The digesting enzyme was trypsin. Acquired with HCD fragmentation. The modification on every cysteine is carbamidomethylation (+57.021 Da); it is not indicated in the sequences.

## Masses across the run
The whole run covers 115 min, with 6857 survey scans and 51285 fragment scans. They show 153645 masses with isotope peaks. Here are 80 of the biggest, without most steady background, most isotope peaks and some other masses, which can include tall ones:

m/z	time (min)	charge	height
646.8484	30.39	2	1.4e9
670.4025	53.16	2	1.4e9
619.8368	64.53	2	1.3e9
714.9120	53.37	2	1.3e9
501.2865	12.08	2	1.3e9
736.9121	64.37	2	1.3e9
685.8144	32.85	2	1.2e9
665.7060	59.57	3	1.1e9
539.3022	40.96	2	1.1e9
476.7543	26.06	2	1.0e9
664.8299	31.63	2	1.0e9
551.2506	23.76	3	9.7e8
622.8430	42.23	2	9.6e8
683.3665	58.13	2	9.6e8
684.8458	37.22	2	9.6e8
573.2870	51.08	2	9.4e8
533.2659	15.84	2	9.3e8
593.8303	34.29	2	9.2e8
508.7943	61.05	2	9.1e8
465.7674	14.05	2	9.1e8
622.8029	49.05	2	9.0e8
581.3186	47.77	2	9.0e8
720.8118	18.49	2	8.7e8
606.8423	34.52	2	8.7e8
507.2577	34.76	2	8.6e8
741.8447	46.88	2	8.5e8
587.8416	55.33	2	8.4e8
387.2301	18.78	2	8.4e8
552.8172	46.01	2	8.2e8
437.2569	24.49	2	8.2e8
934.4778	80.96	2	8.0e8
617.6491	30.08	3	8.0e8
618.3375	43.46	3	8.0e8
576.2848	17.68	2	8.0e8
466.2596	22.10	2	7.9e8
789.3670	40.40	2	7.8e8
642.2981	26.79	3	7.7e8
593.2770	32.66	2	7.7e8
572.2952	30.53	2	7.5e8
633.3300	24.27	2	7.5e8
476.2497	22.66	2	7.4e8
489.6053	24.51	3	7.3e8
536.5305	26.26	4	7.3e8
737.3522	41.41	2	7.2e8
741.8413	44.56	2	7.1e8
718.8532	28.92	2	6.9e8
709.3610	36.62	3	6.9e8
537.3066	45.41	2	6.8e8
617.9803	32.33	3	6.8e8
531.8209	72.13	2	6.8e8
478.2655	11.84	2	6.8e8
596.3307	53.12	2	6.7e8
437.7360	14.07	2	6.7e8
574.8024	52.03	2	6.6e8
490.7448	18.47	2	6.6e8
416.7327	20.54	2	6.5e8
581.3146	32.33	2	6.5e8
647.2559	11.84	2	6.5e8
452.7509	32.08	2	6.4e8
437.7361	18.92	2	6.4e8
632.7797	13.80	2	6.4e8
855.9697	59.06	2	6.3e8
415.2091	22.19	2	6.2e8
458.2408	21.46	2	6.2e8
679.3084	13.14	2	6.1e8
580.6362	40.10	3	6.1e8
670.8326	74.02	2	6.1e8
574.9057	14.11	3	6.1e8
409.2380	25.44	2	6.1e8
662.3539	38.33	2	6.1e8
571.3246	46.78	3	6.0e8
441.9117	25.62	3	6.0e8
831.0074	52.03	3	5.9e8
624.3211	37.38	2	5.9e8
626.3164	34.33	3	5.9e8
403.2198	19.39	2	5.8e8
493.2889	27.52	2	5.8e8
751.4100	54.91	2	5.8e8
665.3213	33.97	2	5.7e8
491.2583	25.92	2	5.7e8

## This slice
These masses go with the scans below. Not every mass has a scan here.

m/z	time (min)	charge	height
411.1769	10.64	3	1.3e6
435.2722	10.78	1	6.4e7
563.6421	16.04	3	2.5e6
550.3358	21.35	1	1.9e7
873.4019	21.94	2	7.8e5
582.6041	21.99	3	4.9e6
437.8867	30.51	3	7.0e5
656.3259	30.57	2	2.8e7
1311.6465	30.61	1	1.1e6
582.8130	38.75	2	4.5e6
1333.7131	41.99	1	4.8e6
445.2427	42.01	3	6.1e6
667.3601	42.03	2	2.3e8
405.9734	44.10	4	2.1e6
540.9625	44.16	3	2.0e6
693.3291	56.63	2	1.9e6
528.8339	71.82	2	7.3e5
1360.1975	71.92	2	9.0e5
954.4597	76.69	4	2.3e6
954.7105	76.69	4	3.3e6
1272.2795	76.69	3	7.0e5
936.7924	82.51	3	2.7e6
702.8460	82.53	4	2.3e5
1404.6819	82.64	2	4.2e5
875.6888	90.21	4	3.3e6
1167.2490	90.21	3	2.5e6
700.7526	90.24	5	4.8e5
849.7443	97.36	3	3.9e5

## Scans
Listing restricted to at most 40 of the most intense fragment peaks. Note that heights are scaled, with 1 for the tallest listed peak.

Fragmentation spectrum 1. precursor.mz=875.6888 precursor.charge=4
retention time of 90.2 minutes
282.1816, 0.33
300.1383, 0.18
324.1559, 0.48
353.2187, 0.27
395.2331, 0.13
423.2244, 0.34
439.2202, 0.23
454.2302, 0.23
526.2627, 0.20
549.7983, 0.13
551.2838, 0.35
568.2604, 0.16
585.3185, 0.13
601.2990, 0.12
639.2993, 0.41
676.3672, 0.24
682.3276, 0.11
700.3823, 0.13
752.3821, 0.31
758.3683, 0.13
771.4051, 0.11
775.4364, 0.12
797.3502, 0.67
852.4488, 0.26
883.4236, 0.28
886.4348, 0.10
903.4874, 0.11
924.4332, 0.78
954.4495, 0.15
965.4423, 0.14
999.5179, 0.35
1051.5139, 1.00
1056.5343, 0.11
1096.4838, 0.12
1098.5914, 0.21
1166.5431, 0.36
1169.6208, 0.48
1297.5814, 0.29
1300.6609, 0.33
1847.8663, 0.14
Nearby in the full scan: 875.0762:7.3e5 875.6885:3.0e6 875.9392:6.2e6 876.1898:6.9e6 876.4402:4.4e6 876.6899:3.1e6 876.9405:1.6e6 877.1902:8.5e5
Candidates, best first:
#1 LLGDPNLEFVAMPALAPPEVQMDPAMIAEYEK (0.90)
Peak labels: {"282.1816": "int. PAL", "300.1383": "int. AMP", "324.1559": "int. PPE", "353.2187": "int. PALA", "423.2244": "int. PPEV", "439.2202": "y3", "454.2302": "int. PNLE", "526.2627": "y9^2", "551.2838": "int. PPEVQ", "568.2604": "y4", "601.2990": "int. PNLEF", "639.2993": "y5", "682.3276": "int. PPEVQM", "752.3821": "y6", "852.4488": "b8", "883.4236": "y7", "924.4332": "y16^2", "999.5179": "b9", "1051.5139": "y9", "1098.5914": "b10", "1166.5431": "y10", "1169.6208": "b11", "1297.5814": "y11", "1300.6609": "b12", "1847.8663": "y16"}

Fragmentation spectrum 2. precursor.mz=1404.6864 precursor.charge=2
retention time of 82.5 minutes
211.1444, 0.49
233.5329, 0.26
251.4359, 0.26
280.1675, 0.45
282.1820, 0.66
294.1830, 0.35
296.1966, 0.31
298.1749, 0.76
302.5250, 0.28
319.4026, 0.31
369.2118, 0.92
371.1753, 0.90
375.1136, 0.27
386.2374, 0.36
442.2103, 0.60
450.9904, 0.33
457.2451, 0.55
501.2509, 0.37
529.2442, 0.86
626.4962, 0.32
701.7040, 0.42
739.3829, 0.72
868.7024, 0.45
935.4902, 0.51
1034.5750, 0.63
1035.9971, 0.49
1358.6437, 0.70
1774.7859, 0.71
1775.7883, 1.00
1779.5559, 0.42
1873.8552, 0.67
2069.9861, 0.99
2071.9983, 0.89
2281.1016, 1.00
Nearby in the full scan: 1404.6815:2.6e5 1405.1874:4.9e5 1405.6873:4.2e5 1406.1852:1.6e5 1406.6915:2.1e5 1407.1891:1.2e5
Candidates, best first:
#1 SPLACPLPVVGQACPEENVFWYFK (0.90)
Peak labels: {"211.1444": "int. PL", "280.1675": "b3-H2O", "282.1820": "int. PLA", "294.1830": "y2", "296.1966": "int. PVV", "298.1749": "b3", "369.2118": "b4", "371.1753": "int. CPL", "442.2103": "int. PLAC", "457.2451": "y3", "501.2509": "a5", "529.2442": "b5", "739.3829": "b7", "935.4902": "b9", "1034.5750": "b10", "1358.6437": "y10", "1774.7859": "y14", "1775.7883": "y14 isotope", "1873.8552": "y15", "2069.9861": "y17"}

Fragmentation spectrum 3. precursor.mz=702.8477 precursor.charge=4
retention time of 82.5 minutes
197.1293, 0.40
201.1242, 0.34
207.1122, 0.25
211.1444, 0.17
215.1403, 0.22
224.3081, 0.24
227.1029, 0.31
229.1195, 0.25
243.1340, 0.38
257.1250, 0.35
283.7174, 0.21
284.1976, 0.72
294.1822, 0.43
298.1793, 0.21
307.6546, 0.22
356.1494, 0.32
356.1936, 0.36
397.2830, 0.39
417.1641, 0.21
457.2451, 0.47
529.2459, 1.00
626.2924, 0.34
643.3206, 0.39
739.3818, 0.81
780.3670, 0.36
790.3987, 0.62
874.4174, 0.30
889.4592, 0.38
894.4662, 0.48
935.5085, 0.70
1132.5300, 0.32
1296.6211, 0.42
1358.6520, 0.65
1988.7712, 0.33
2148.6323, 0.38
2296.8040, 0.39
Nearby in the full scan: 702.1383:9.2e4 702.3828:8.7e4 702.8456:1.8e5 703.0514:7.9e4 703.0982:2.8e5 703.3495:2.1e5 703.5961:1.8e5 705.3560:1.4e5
Same neutral mass as scan 2, in a different charge state and at about the same time. Recurring here: that scan's b3, b5, b7, b9, y2, y3 and y10.
Candidates, best first:
#1 SPLACPLPVVGQACPEENVFWYFK (0.99)
Peak labels: {"197.1293": "int. PV", "211.1444": "int. PL", "227.1029": "int. PE", "257.1250": "int. GQA", "294.1822": "y2", "298.1793": "b3", "356.1936": "int. VGQA", "457.2451": "y3", "529.2459": "b5", "626.2924": "b6", "643.3206": "y4", "739.3818": "b7", "790.3987": "y5", "889.4592": "y6", "935.5085": "b9", "1132.5300": "y8", "1358.6520": "y10"}

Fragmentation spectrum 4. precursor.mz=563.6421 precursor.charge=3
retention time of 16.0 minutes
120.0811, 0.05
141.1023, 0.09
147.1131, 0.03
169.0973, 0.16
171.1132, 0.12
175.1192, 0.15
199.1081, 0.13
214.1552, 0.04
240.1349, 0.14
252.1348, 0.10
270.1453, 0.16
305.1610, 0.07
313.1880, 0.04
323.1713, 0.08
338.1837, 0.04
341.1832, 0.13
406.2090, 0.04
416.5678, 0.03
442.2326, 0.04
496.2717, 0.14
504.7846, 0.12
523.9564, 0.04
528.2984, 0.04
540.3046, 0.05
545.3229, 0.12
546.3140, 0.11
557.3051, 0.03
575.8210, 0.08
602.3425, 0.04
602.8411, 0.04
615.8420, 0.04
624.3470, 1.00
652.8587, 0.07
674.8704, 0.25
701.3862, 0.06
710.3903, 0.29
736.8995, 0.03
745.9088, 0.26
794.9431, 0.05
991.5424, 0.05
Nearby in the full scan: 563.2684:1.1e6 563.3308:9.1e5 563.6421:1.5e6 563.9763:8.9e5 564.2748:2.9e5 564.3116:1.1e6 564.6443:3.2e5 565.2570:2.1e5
Candidates, best first:
#1 TPAATPAAPPTRPTPSR (0.99)
Peak labels: {"141.1023": "int. PA-CO", "169.0973": "int. PA", "171.1132": "a2", "175.1192": "y1", "199.1081": "b2", "240.1349": "int. PAA", "252.1348": "b3-H2O", "270.1453": "b3", "313.1880": "a4", "323.1713": "b4-H2O", "341.1832": "b4", "442.2326": "b5", "496.2717": "y9-NH3^2", "504.7846": "y9^2", "540.3046": "y10^2", "557.3051": "y5", "575.8210": "y11^2", "624.3470": "y12^2", "674.8704": "y13^2", "701.3862": "y14-H2O^2", "710.3903": "y14^2", "736.8995": "y15-H2O^2", "745.9088": "y15^2", "991.5424": "y9-NH3"}

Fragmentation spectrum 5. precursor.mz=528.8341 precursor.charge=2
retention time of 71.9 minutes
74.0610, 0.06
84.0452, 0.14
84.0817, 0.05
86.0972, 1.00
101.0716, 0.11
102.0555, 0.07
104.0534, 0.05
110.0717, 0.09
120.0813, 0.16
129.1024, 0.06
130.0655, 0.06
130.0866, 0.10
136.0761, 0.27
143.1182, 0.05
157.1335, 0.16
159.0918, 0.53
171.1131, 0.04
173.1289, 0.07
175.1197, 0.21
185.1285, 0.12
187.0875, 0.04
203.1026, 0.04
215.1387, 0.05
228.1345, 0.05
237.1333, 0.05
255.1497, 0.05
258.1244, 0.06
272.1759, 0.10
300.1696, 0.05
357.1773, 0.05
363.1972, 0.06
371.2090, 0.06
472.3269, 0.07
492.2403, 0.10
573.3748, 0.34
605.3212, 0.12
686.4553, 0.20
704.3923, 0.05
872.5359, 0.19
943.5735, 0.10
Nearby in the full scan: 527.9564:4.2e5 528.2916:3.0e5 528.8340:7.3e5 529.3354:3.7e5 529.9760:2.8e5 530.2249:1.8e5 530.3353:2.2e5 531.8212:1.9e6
Candidates, best first:
#1 IAWLTALIR (0.99)
Peak labels: {"74.0610": "immonium T", "86.0972": "immonium L/I", "157.1335": "a2", "159.0918": "immonium W", "175.1197": "y1", "185.1285": "b2", "215.1387": "int. LT", "258.1244": "int. AW", "272.1759": "int. WL-CO", "300.1696": "int. WL", "371.2090": "b3", "472.3269": "y4", "573.3748": "y5", "686.4553": "y6", "872.5359": "y7", "943.5735": "y8"}

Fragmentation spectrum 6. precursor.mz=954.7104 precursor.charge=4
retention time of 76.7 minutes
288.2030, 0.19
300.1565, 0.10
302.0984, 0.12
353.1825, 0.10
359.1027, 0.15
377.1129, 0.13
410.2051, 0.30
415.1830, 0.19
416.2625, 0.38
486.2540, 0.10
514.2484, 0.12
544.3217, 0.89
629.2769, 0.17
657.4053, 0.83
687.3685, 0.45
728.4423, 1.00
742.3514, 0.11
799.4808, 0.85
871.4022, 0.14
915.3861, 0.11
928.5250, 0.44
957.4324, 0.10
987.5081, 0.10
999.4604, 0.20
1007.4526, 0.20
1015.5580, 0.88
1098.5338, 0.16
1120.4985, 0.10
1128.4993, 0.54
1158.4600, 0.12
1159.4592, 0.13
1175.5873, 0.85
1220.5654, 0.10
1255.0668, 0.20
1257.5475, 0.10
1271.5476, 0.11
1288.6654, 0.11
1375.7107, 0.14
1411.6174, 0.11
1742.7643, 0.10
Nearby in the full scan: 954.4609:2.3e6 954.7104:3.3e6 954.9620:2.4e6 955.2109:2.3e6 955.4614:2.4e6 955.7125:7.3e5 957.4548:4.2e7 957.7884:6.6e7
Candidates, best first:
#1 LGEDVDLEQVANECHGFVGADLASLCSEAAIQQIR isolated at M+1 (0.98)
Peak labels: {"288.2030": "y2", "300.1565": "b3", "302.0984": "int. GED", "359.1027": "int. CSE-H2O", "377.1129": "int. CSE", "415.1830": "b4", "416.2625": "y3", "486.2540": "a5", "514.2484": "b5", "544.3217": "y4", "629.2769": "b6", "657.4053": "y5", "728.4423": "y6", "799.4808": "y7", "871.4022": "b8", "928.5250": "y8", "957.4324": "b17^2", "999.4604": "b9", "1015.5580": "y9", "1098.5338": "b10", "1128.4993": "b21^2", "1175.5873": "y10", "1220.5654": "b23^2", "1255.0668": "b24-H2O^2", "1288.6654": "y11", "1375.7107": "y12"}

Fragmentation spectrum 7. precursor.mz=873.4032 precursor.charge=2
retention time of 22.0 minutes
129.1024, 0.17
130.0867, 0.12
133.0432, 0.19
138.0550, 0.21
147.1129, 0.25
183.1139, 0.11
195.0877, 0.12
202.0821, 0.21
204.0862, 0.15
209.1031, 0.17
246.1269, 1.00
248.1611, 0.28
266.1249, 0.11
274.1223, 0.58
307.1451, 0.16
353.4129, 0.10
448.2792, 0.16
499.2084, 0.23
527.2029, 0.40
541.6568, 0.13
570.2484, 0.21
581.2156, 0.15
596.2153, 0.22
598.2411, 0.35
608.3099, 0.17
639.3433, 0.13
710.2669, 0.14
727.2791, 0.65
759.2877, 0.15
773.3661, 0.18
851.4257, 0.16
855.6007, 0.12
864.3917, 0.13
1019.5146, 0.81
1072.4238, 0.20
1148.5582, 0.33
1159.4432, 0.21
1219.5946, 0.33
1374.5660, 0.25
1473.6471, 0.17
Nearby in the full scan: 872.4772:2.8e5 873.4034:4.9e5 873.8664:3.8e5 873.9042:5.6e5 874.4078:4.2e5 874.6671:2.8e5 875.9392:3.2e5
Candidates, best first:
#1 SNMGHAEPASGVCSLTK (0.99)
Peak labels: {"129.1024": "y1-H2O", "130.0867": "y1-NH3", "133.0432": "immonium C(cam)", "147.1129": "y1", "195.0877": "int. GH", "202.0821": "b2", "209.1031": "int. HA", "248.1611": "y2", "266.1249": "int. GHA", "448.2792": "y4", "499.2084": "a5", "527.2029": "b5", "570.2484": "a6", "581.2156": "b6-NH3", "598.2411": "b6", "608.3099": "y5", "710.2669": "b7-NH3", "727.2791": "b7", "851.4257": "y8", "864.3917": "prec-H2O^2", "1019.5146": "y10", "1148.5582": "y11", "1219.5946": "y12"}

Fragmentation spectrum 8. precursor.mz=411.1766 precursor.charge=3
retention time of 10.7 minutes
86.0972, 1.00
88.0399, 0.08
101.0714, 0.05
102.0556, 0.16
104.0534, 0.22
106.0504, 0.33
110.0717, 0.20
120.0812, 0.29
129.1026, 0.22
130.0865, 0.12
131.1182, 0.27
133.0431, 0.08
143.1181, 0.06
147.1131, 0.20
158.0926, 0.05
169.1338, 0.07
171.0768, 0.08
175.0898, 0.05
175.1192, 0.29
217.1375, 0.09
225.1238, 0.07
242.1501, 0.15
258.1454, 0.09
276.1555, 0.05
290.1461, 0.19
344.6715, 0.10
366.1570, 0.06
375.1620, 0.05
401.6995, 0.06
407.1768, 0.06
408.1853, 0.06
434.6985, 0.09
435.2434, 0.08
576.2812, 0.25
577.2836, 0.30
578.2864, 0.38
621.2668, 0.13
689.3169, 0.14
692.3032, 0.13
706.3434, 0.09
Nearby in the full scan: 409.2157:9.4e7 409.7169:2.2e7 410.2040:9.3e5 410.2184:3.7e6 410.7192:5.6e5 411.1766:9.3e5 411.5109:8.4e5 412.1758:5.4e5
Candidates, best first:
#1 VGCHHGTFETS (0.50)
#2 something else (0.50)
Peak labels: {"88.0399": "y1-H2O", "102.0556": "immonium E", "106.0504": "y1", "110.0717": "immonium H", "120.0812": "immonium F", "129.1026": "a2", "133.0431": "immonium C(cam)", "366.1570": "b7-H2O^2", "375.1620": "b7^2"}

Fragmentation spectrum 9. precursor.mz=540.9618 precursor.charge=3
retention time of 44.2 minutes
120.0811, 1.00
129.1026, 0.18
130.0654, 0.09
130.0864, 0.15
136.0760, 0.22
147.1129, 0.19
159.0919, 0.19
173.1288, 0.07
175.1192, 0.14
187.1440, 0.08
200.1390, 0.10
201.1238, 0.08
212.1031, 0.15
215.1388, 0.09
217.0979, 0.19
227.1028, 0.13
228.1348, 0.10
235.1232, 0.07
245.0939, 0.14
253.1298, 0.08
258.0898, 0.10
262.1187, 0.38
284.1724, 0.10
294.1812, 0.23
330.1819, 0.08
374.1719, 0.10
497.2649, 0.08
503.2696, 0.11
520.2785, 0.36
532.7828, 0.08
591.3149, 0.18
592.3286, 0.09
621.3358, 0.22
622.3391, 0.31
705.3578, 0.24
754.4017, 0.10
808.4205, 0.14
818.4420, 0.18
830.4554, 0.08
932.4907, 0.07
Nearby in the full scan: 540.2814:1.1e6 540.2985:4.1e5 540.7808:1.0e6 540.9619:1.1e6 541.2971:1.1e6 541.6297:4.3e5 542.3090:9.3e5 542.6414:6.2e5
Candidates, best first:
#1 IPCIGLHSVNVFHK (0.90)
Peak labels: {"120.0811": "immonium F", "129.1026": "y1-H2O", "130.0864": "y1-NH3", "147.1129": "y1", "284.1724": "y2", "503.2696": "y13^3", "754.4017": "y13^2", "830.4554": "y7"}

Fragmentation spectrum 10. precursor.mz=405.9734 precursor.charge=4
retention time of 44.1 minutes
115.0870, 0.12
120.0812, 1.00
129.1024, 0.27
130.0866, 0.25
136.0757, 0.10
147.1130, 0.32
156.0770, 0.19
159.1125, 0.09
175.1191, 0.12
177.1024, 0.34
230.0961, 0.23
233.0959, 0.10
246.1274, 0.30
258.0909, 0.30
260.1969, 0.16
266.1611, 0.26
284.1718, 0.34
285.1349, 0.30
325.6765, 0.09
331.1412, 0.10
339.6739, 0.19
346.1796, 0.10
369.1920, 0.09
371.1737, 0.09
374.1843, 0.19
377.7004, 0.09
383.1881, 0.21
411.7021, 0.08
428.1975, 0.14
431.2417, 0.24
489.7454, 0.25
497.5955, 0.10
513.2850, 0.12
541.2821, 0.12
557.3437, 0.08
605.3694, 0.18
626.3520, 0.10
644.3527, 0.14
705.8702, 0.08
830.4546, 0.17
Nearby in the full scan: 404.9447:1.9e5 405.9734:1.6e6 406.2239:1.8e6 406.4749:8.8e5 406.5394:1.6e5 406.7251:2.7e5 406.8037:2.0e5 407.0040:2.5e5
Same neutral mass as scan 9, in a different charge state and at about the same time. The peaks in common include that scan's y1, y2 and y7.
Candidates, best first:
#1 IPCIGLHSVNVFHK (0.99)
Peak labels: {"120.0812": "immonium F", "129.1024": "y1-H2O", "130.0866": "y1-NH3", "147.1130": "y1", "266.1611": "y2-H2O", "284.1718": "y2", "331.1412": "int. CIG", "371.1737": "b3", "377.7004": "y13^4", "428.1975": "int. PCIG", "431.2417": "y3", "513.2850": "y4-NH3", "541.2821": "b5", "644.3527": "y5", "705.8702": "y12^2", "830.4546": "y7"}

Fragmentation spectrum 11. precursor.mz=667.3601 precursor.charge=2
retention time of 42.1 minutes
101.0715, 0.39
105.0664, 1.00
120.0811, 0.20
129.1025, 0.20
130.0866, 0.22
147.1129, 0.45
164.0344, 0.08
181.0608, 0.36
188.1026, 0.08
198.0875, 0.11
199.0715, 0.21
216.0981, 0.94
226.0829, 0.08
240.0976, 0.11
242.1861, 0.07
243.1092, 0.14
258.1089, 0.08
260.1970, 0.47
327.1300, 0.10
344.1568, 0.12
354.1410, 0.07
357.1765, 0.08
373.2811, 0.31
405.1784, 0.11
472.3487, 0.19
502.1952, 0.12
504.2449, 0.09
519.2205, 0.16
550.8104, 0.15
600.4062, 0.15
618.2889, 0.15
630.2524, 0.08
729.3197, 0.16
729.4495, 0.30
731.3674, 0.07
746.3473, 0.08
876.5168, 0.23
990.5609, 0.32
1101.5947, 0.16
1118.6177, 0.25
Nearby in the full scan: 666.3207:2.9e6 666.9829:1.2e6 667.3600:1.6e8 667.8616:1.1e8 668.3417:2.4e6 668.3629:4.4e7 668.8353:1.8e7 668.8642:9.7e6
Candidates, best first:
#1 SQQNFEQVILK (0.99)
Peak labels: {"101.0715": "immonium Q", "120.0811": "immonium F", "129.1025": "y1-H2O", "130.0866": "y1-NH3", "147.1129": "y1", "188.1026": "a2", "198.0875": "b2-H2O", "199.0715": "b2-NH3", "216.0981": "b2", "240.0976": "int. EQ-H2O", "242.1861": "y2-H2O", "243.1092": "int. QN", "258.1089": "int. EQ", "260.1970": "y2", "327.1300": "b3-NH3", "344.1568": "b3", "357.1765": "int. EQV", "373.2811": "y3", "405.1784": "int. FEQ", "472.3487": "y4", "504.2449": "int. FEQV", "519.2205": "int. QNFE", "550.8104": "y9-H2O^2", "600.4062": "y5", "729.4495": "y6", "876.5168": "y7", "990.5609": "y8", "1101.5947": "y9-NH3", "1118.6177": "y9"}

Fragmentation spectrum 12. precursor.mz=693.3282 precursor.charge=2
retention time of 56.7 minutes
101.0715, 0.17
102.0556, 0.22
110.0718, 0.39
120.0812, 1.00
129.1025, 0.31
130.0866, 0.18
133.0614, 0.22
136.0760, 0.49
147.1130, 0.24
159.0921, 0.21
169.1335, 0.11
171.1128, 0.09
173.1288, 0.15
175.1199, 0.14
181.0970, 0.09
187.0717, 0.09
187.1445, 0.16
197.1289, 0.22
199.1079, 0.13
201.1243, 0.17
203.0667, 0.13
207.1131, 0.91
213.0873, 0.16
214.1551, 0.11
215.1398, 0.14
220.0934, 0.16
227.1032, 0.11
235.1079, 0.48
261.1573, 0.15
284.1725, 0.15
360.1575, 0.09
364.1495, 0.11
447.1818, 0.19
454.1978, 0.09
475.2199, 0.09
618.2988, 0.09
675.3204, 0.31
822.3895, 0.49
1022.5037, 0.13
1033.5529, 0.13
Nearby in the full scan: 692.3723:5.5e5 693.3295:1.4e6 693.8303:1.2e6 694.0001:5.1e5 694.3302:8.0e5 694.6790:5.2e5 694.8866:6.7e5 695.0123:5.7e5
Candidates, best first:
#1 SFETVFGGNWNK (0.99)
Peak labels: {"102.0556": "immonium E", "120.0812": "immonium F", "129.1025": "y1-H2O", "130.0866": "y1-NH3", "147.1130": "y1", "159.0921": "immonium W", "173.1288": "int. TV-CO", "201.1243": "int. TV", "207.1131": "a2", "235.1079": "b2", "261.1573": "y2", "364.1495": "b3", "618.2988": "y5", "675.3204": "y6", "822.3895": "y7", "1022.5037": "y9"}

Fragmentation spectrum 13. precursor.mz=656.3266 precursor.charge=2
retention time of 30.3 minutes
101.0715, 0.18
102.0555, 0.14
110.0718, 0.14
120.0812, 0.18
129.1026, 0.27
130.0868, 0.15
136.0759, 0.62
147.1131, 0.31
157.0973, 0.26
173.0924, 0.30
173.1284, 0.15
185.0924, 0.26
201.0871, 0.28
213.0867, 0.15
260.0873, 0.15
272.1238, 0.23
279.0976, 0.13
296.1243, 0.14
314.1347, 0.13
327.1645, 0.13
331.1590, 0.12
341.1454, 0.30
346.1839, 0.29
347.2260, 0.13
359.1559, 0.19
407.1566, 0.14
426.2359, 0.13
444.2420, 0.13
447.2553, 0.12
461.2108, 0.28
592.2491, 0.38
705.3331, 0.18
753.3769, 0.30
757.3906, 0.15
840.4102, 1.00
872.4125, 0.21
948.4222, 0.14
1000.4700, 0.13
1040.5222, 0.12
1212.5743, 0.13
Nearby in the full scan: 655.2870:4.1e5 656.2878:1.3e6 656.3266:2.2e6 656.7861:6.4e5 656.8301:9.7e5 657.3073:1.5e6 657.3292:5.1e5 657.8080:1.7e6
Candidates, best first:
#1 VGDSISGAYDTVK (0.99)
Peak labels: {"129.1026": "a2", "130.0868": "y1-NH3", "136.0759": "immonium Y", "147.1131": "y1", "157.0973": "b2", "260.0873": "int. GDS", "272.1238": "b3", "279.0976": "int. YD", "331.1590": "a4", "341.1454": "b4-H2O", "347.2260": "y3", "359.1559": "b4", "407.1566": "int. GAYD", "444.2420": "y4-H2O", "753.3769": "y7", "840.4102": "y8", "1040.5222": "y10", "1212.5743": "y12"}

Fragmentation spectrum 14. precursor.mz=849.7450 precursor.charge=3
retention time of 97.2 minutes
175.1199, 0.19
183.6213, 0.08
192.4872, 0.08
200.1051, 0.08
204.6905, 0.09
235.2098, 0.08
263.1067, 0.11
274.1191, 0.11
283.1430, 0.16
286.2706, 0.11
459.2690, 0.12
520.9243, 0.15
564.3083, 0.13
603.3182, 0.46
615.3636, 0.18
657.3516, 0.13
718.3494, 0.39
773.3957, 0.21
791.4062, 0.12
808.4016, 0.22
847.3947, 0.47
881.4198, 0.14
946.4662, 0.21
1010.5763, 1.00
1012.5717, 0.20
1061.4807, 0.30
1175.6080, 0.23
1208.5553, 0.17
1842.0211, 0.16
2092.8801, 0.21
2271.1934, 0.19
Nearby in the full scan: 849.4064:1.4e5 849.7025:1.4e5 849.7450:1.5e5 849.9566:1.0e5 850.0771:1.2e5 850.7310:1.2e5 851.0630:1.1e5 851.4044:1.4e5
Candidates, best first:
#1 IGSASLFDVVADYFDVEDSGNVAR isolated at M+1 (0.90)
Peak labels: {"175.1199": "y1", "459.2690": "y4", "603.3182": "y6", "718.3494": "y7", "773.3957": "b8-H2O", "791.4062": "b8", "847.3947": "y8", "946.4662": "y9", "1061.4807": "y10", "1175.6080": "b12", "1208.5553": "y11"}

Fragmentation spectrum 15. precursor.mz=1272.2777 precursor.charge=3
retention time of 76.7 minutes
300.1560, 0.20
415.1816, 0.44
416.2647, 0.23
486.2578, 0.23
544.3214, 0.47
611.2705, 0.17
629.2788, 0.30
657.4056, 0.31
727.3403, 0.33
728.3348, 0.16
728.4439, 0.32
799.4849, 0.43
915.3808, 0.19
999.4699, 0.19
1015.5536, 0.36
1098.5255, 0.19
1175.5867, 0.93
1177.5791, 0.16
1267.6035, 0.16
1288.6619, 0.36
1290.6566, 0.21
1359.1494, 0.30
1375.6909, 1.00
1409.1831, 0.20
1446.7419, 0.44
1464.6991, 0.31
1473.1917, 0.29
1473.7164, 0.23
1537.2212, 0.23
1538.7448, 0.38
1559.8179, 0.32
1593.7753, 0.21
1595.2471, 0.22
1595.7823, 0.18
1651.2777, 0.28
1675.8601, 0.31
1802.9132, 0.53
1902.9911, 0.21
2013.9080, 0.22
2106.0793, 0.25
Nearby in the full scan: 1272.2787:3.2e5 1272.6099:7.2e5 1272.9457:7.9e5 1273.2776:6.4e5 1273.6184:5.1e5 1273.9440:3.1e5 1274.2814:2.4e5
Candidates, best first:
#1 LGEDVDLEQVANECHGFVGADLASLCSEAAIQQIR (0.99)
Peak labels: {"300.1560": "b3", "415.1816": "b4", "416.2647": "y3", "544.3214": "y4", "611.2705": "b6-H2O", "629.2788": "b6", "657.4056": "y5", "728.4439": "y6", "799.4849": "y7", "999.4699": "b9", "1015.5536": "y9", "1098.5255": "b10", "1175.5867": "y10", "1288.6619": "y11", "1359.1494": "y25^2", "1375.6909": "y12", "1446.7419": "y13", "1537.2212": "y28^2", "1559.8179": "y14", "1593.7753": "y29^2", "1651.2777": "y30^2", "1802.9132": "y17", "2106.0793": "y20"}

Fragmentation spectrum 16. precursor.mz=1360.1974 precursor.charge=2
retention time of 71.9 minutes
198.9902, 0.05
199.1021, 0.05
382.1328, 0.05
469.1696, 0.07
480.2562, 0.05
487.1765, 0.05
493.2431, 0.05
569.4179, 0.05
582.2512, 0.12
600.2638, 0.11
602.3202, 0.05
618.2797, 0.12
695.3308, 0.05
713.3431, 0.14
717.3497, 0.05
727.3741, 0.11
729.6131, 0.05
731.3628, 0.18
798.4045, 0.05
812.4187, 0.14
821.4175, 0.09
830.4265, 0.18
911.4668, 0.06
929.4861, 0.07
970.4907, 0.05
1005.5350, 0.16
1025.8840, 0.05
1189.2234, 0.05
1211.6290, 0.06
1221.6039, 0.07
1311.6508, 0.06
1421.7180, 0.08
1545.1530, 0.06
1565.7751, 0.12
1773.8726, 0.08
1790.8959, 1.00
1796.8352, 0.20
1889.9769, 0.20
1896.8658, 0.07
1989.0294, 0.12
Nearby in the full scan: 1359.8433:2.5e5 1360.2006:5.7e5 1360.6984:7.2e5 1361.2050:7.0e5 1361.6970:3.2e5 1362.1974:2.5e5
Candidates, best first:
#1 EGSGSSLIVVPQGSSLTDALLQSSVCK (0.90)
Peak labels: {"487.1765": "b6-H2O", "493.2431": "y4", "600.2638": "b7-H2O", "618.2797": "b7", "713.3431": "b8-H2O", "731.3628": "b8", "812.4187": "b9-H2O", "821.4175": "y7", "830.4265": "b9", "911.4668": "b10-H2O", "929.4861": "b10", "1005.5350": "y9", "1211.6290": "b13", "1221.6039": "y11", "1421.7180": "y13", "1565.7751": "y15", "1773.8726": "y17-NH3", "1790.8959": "y17", "1889.9769": "y18", "1989.0294": "y19"}

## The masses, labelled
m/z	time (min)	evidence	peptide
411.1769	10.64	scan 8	VGCHHGTFETS (only a guess)
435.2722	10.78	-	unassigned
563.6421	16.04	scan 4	TPAATPAAPPTRPTPSR
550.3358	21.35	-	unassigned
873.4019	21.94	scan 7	SNMGHAEPASGVCSLTK
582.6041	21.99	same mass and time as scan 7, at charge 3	SNMGHAEPASGVCSLTK
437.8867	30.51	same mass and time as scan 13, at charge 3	VGDSISGAYDTVK
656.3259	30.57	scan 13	VGDSISGAYDTVK
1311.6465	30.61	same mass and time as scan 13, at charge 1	VGDSISGAYDTVK
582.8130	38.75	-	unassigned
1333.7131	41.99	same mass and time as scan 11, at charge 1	SQQNFEQVILK
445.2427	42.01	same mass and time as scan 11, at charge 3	SQQNFEQVILK
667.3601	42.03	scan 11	SQQNFEQVILK
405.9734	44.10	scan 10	IPCIGLHSVNVFHK
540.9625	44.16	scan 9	IPCIGLHSVNVFHK
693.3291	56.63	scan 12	SFETVFGGNWNK
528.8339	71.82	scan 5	IAWLTALIR
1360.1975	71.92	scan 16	EGSGSSLIVVPQGSSLTDALLQSSVCK
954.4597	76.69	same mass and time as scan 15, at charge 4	LGEDVDLEQVANECHGFVGADLASLCSEAAIQQIR
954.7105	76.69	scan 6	LGEDVDLEQVANECHGFVGADLASLCSEAAIQQIR isolated at M+1
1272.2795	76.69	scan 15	LGEDVDLEQVANECHGFVGADLASLCSEAAIQQIR
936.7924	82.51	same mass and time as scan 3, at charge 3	SPLACPLPVVGQACPEENVFWYFK
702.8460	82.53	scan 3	SPLACPLPVVGQACPEENVFWYFK
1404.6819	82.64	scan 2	SPLACPLPVVGQACPEENVFWYFK
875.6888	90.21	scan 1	LLGDPNLEFVAMPALAPPEVQMDPAMIAEYEK
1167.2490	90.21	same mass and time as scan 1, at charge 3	LLGDPNLEFVAMPALAPPEVQMDPAMIAEYEK
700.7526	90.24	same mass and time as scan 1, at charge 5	LLGDPNLEFVAMPALAPPEVQMDPAMIAEYEK
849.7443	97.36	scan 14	IGSASLFDVVADYFDVEDSGNVAR isolated at M+1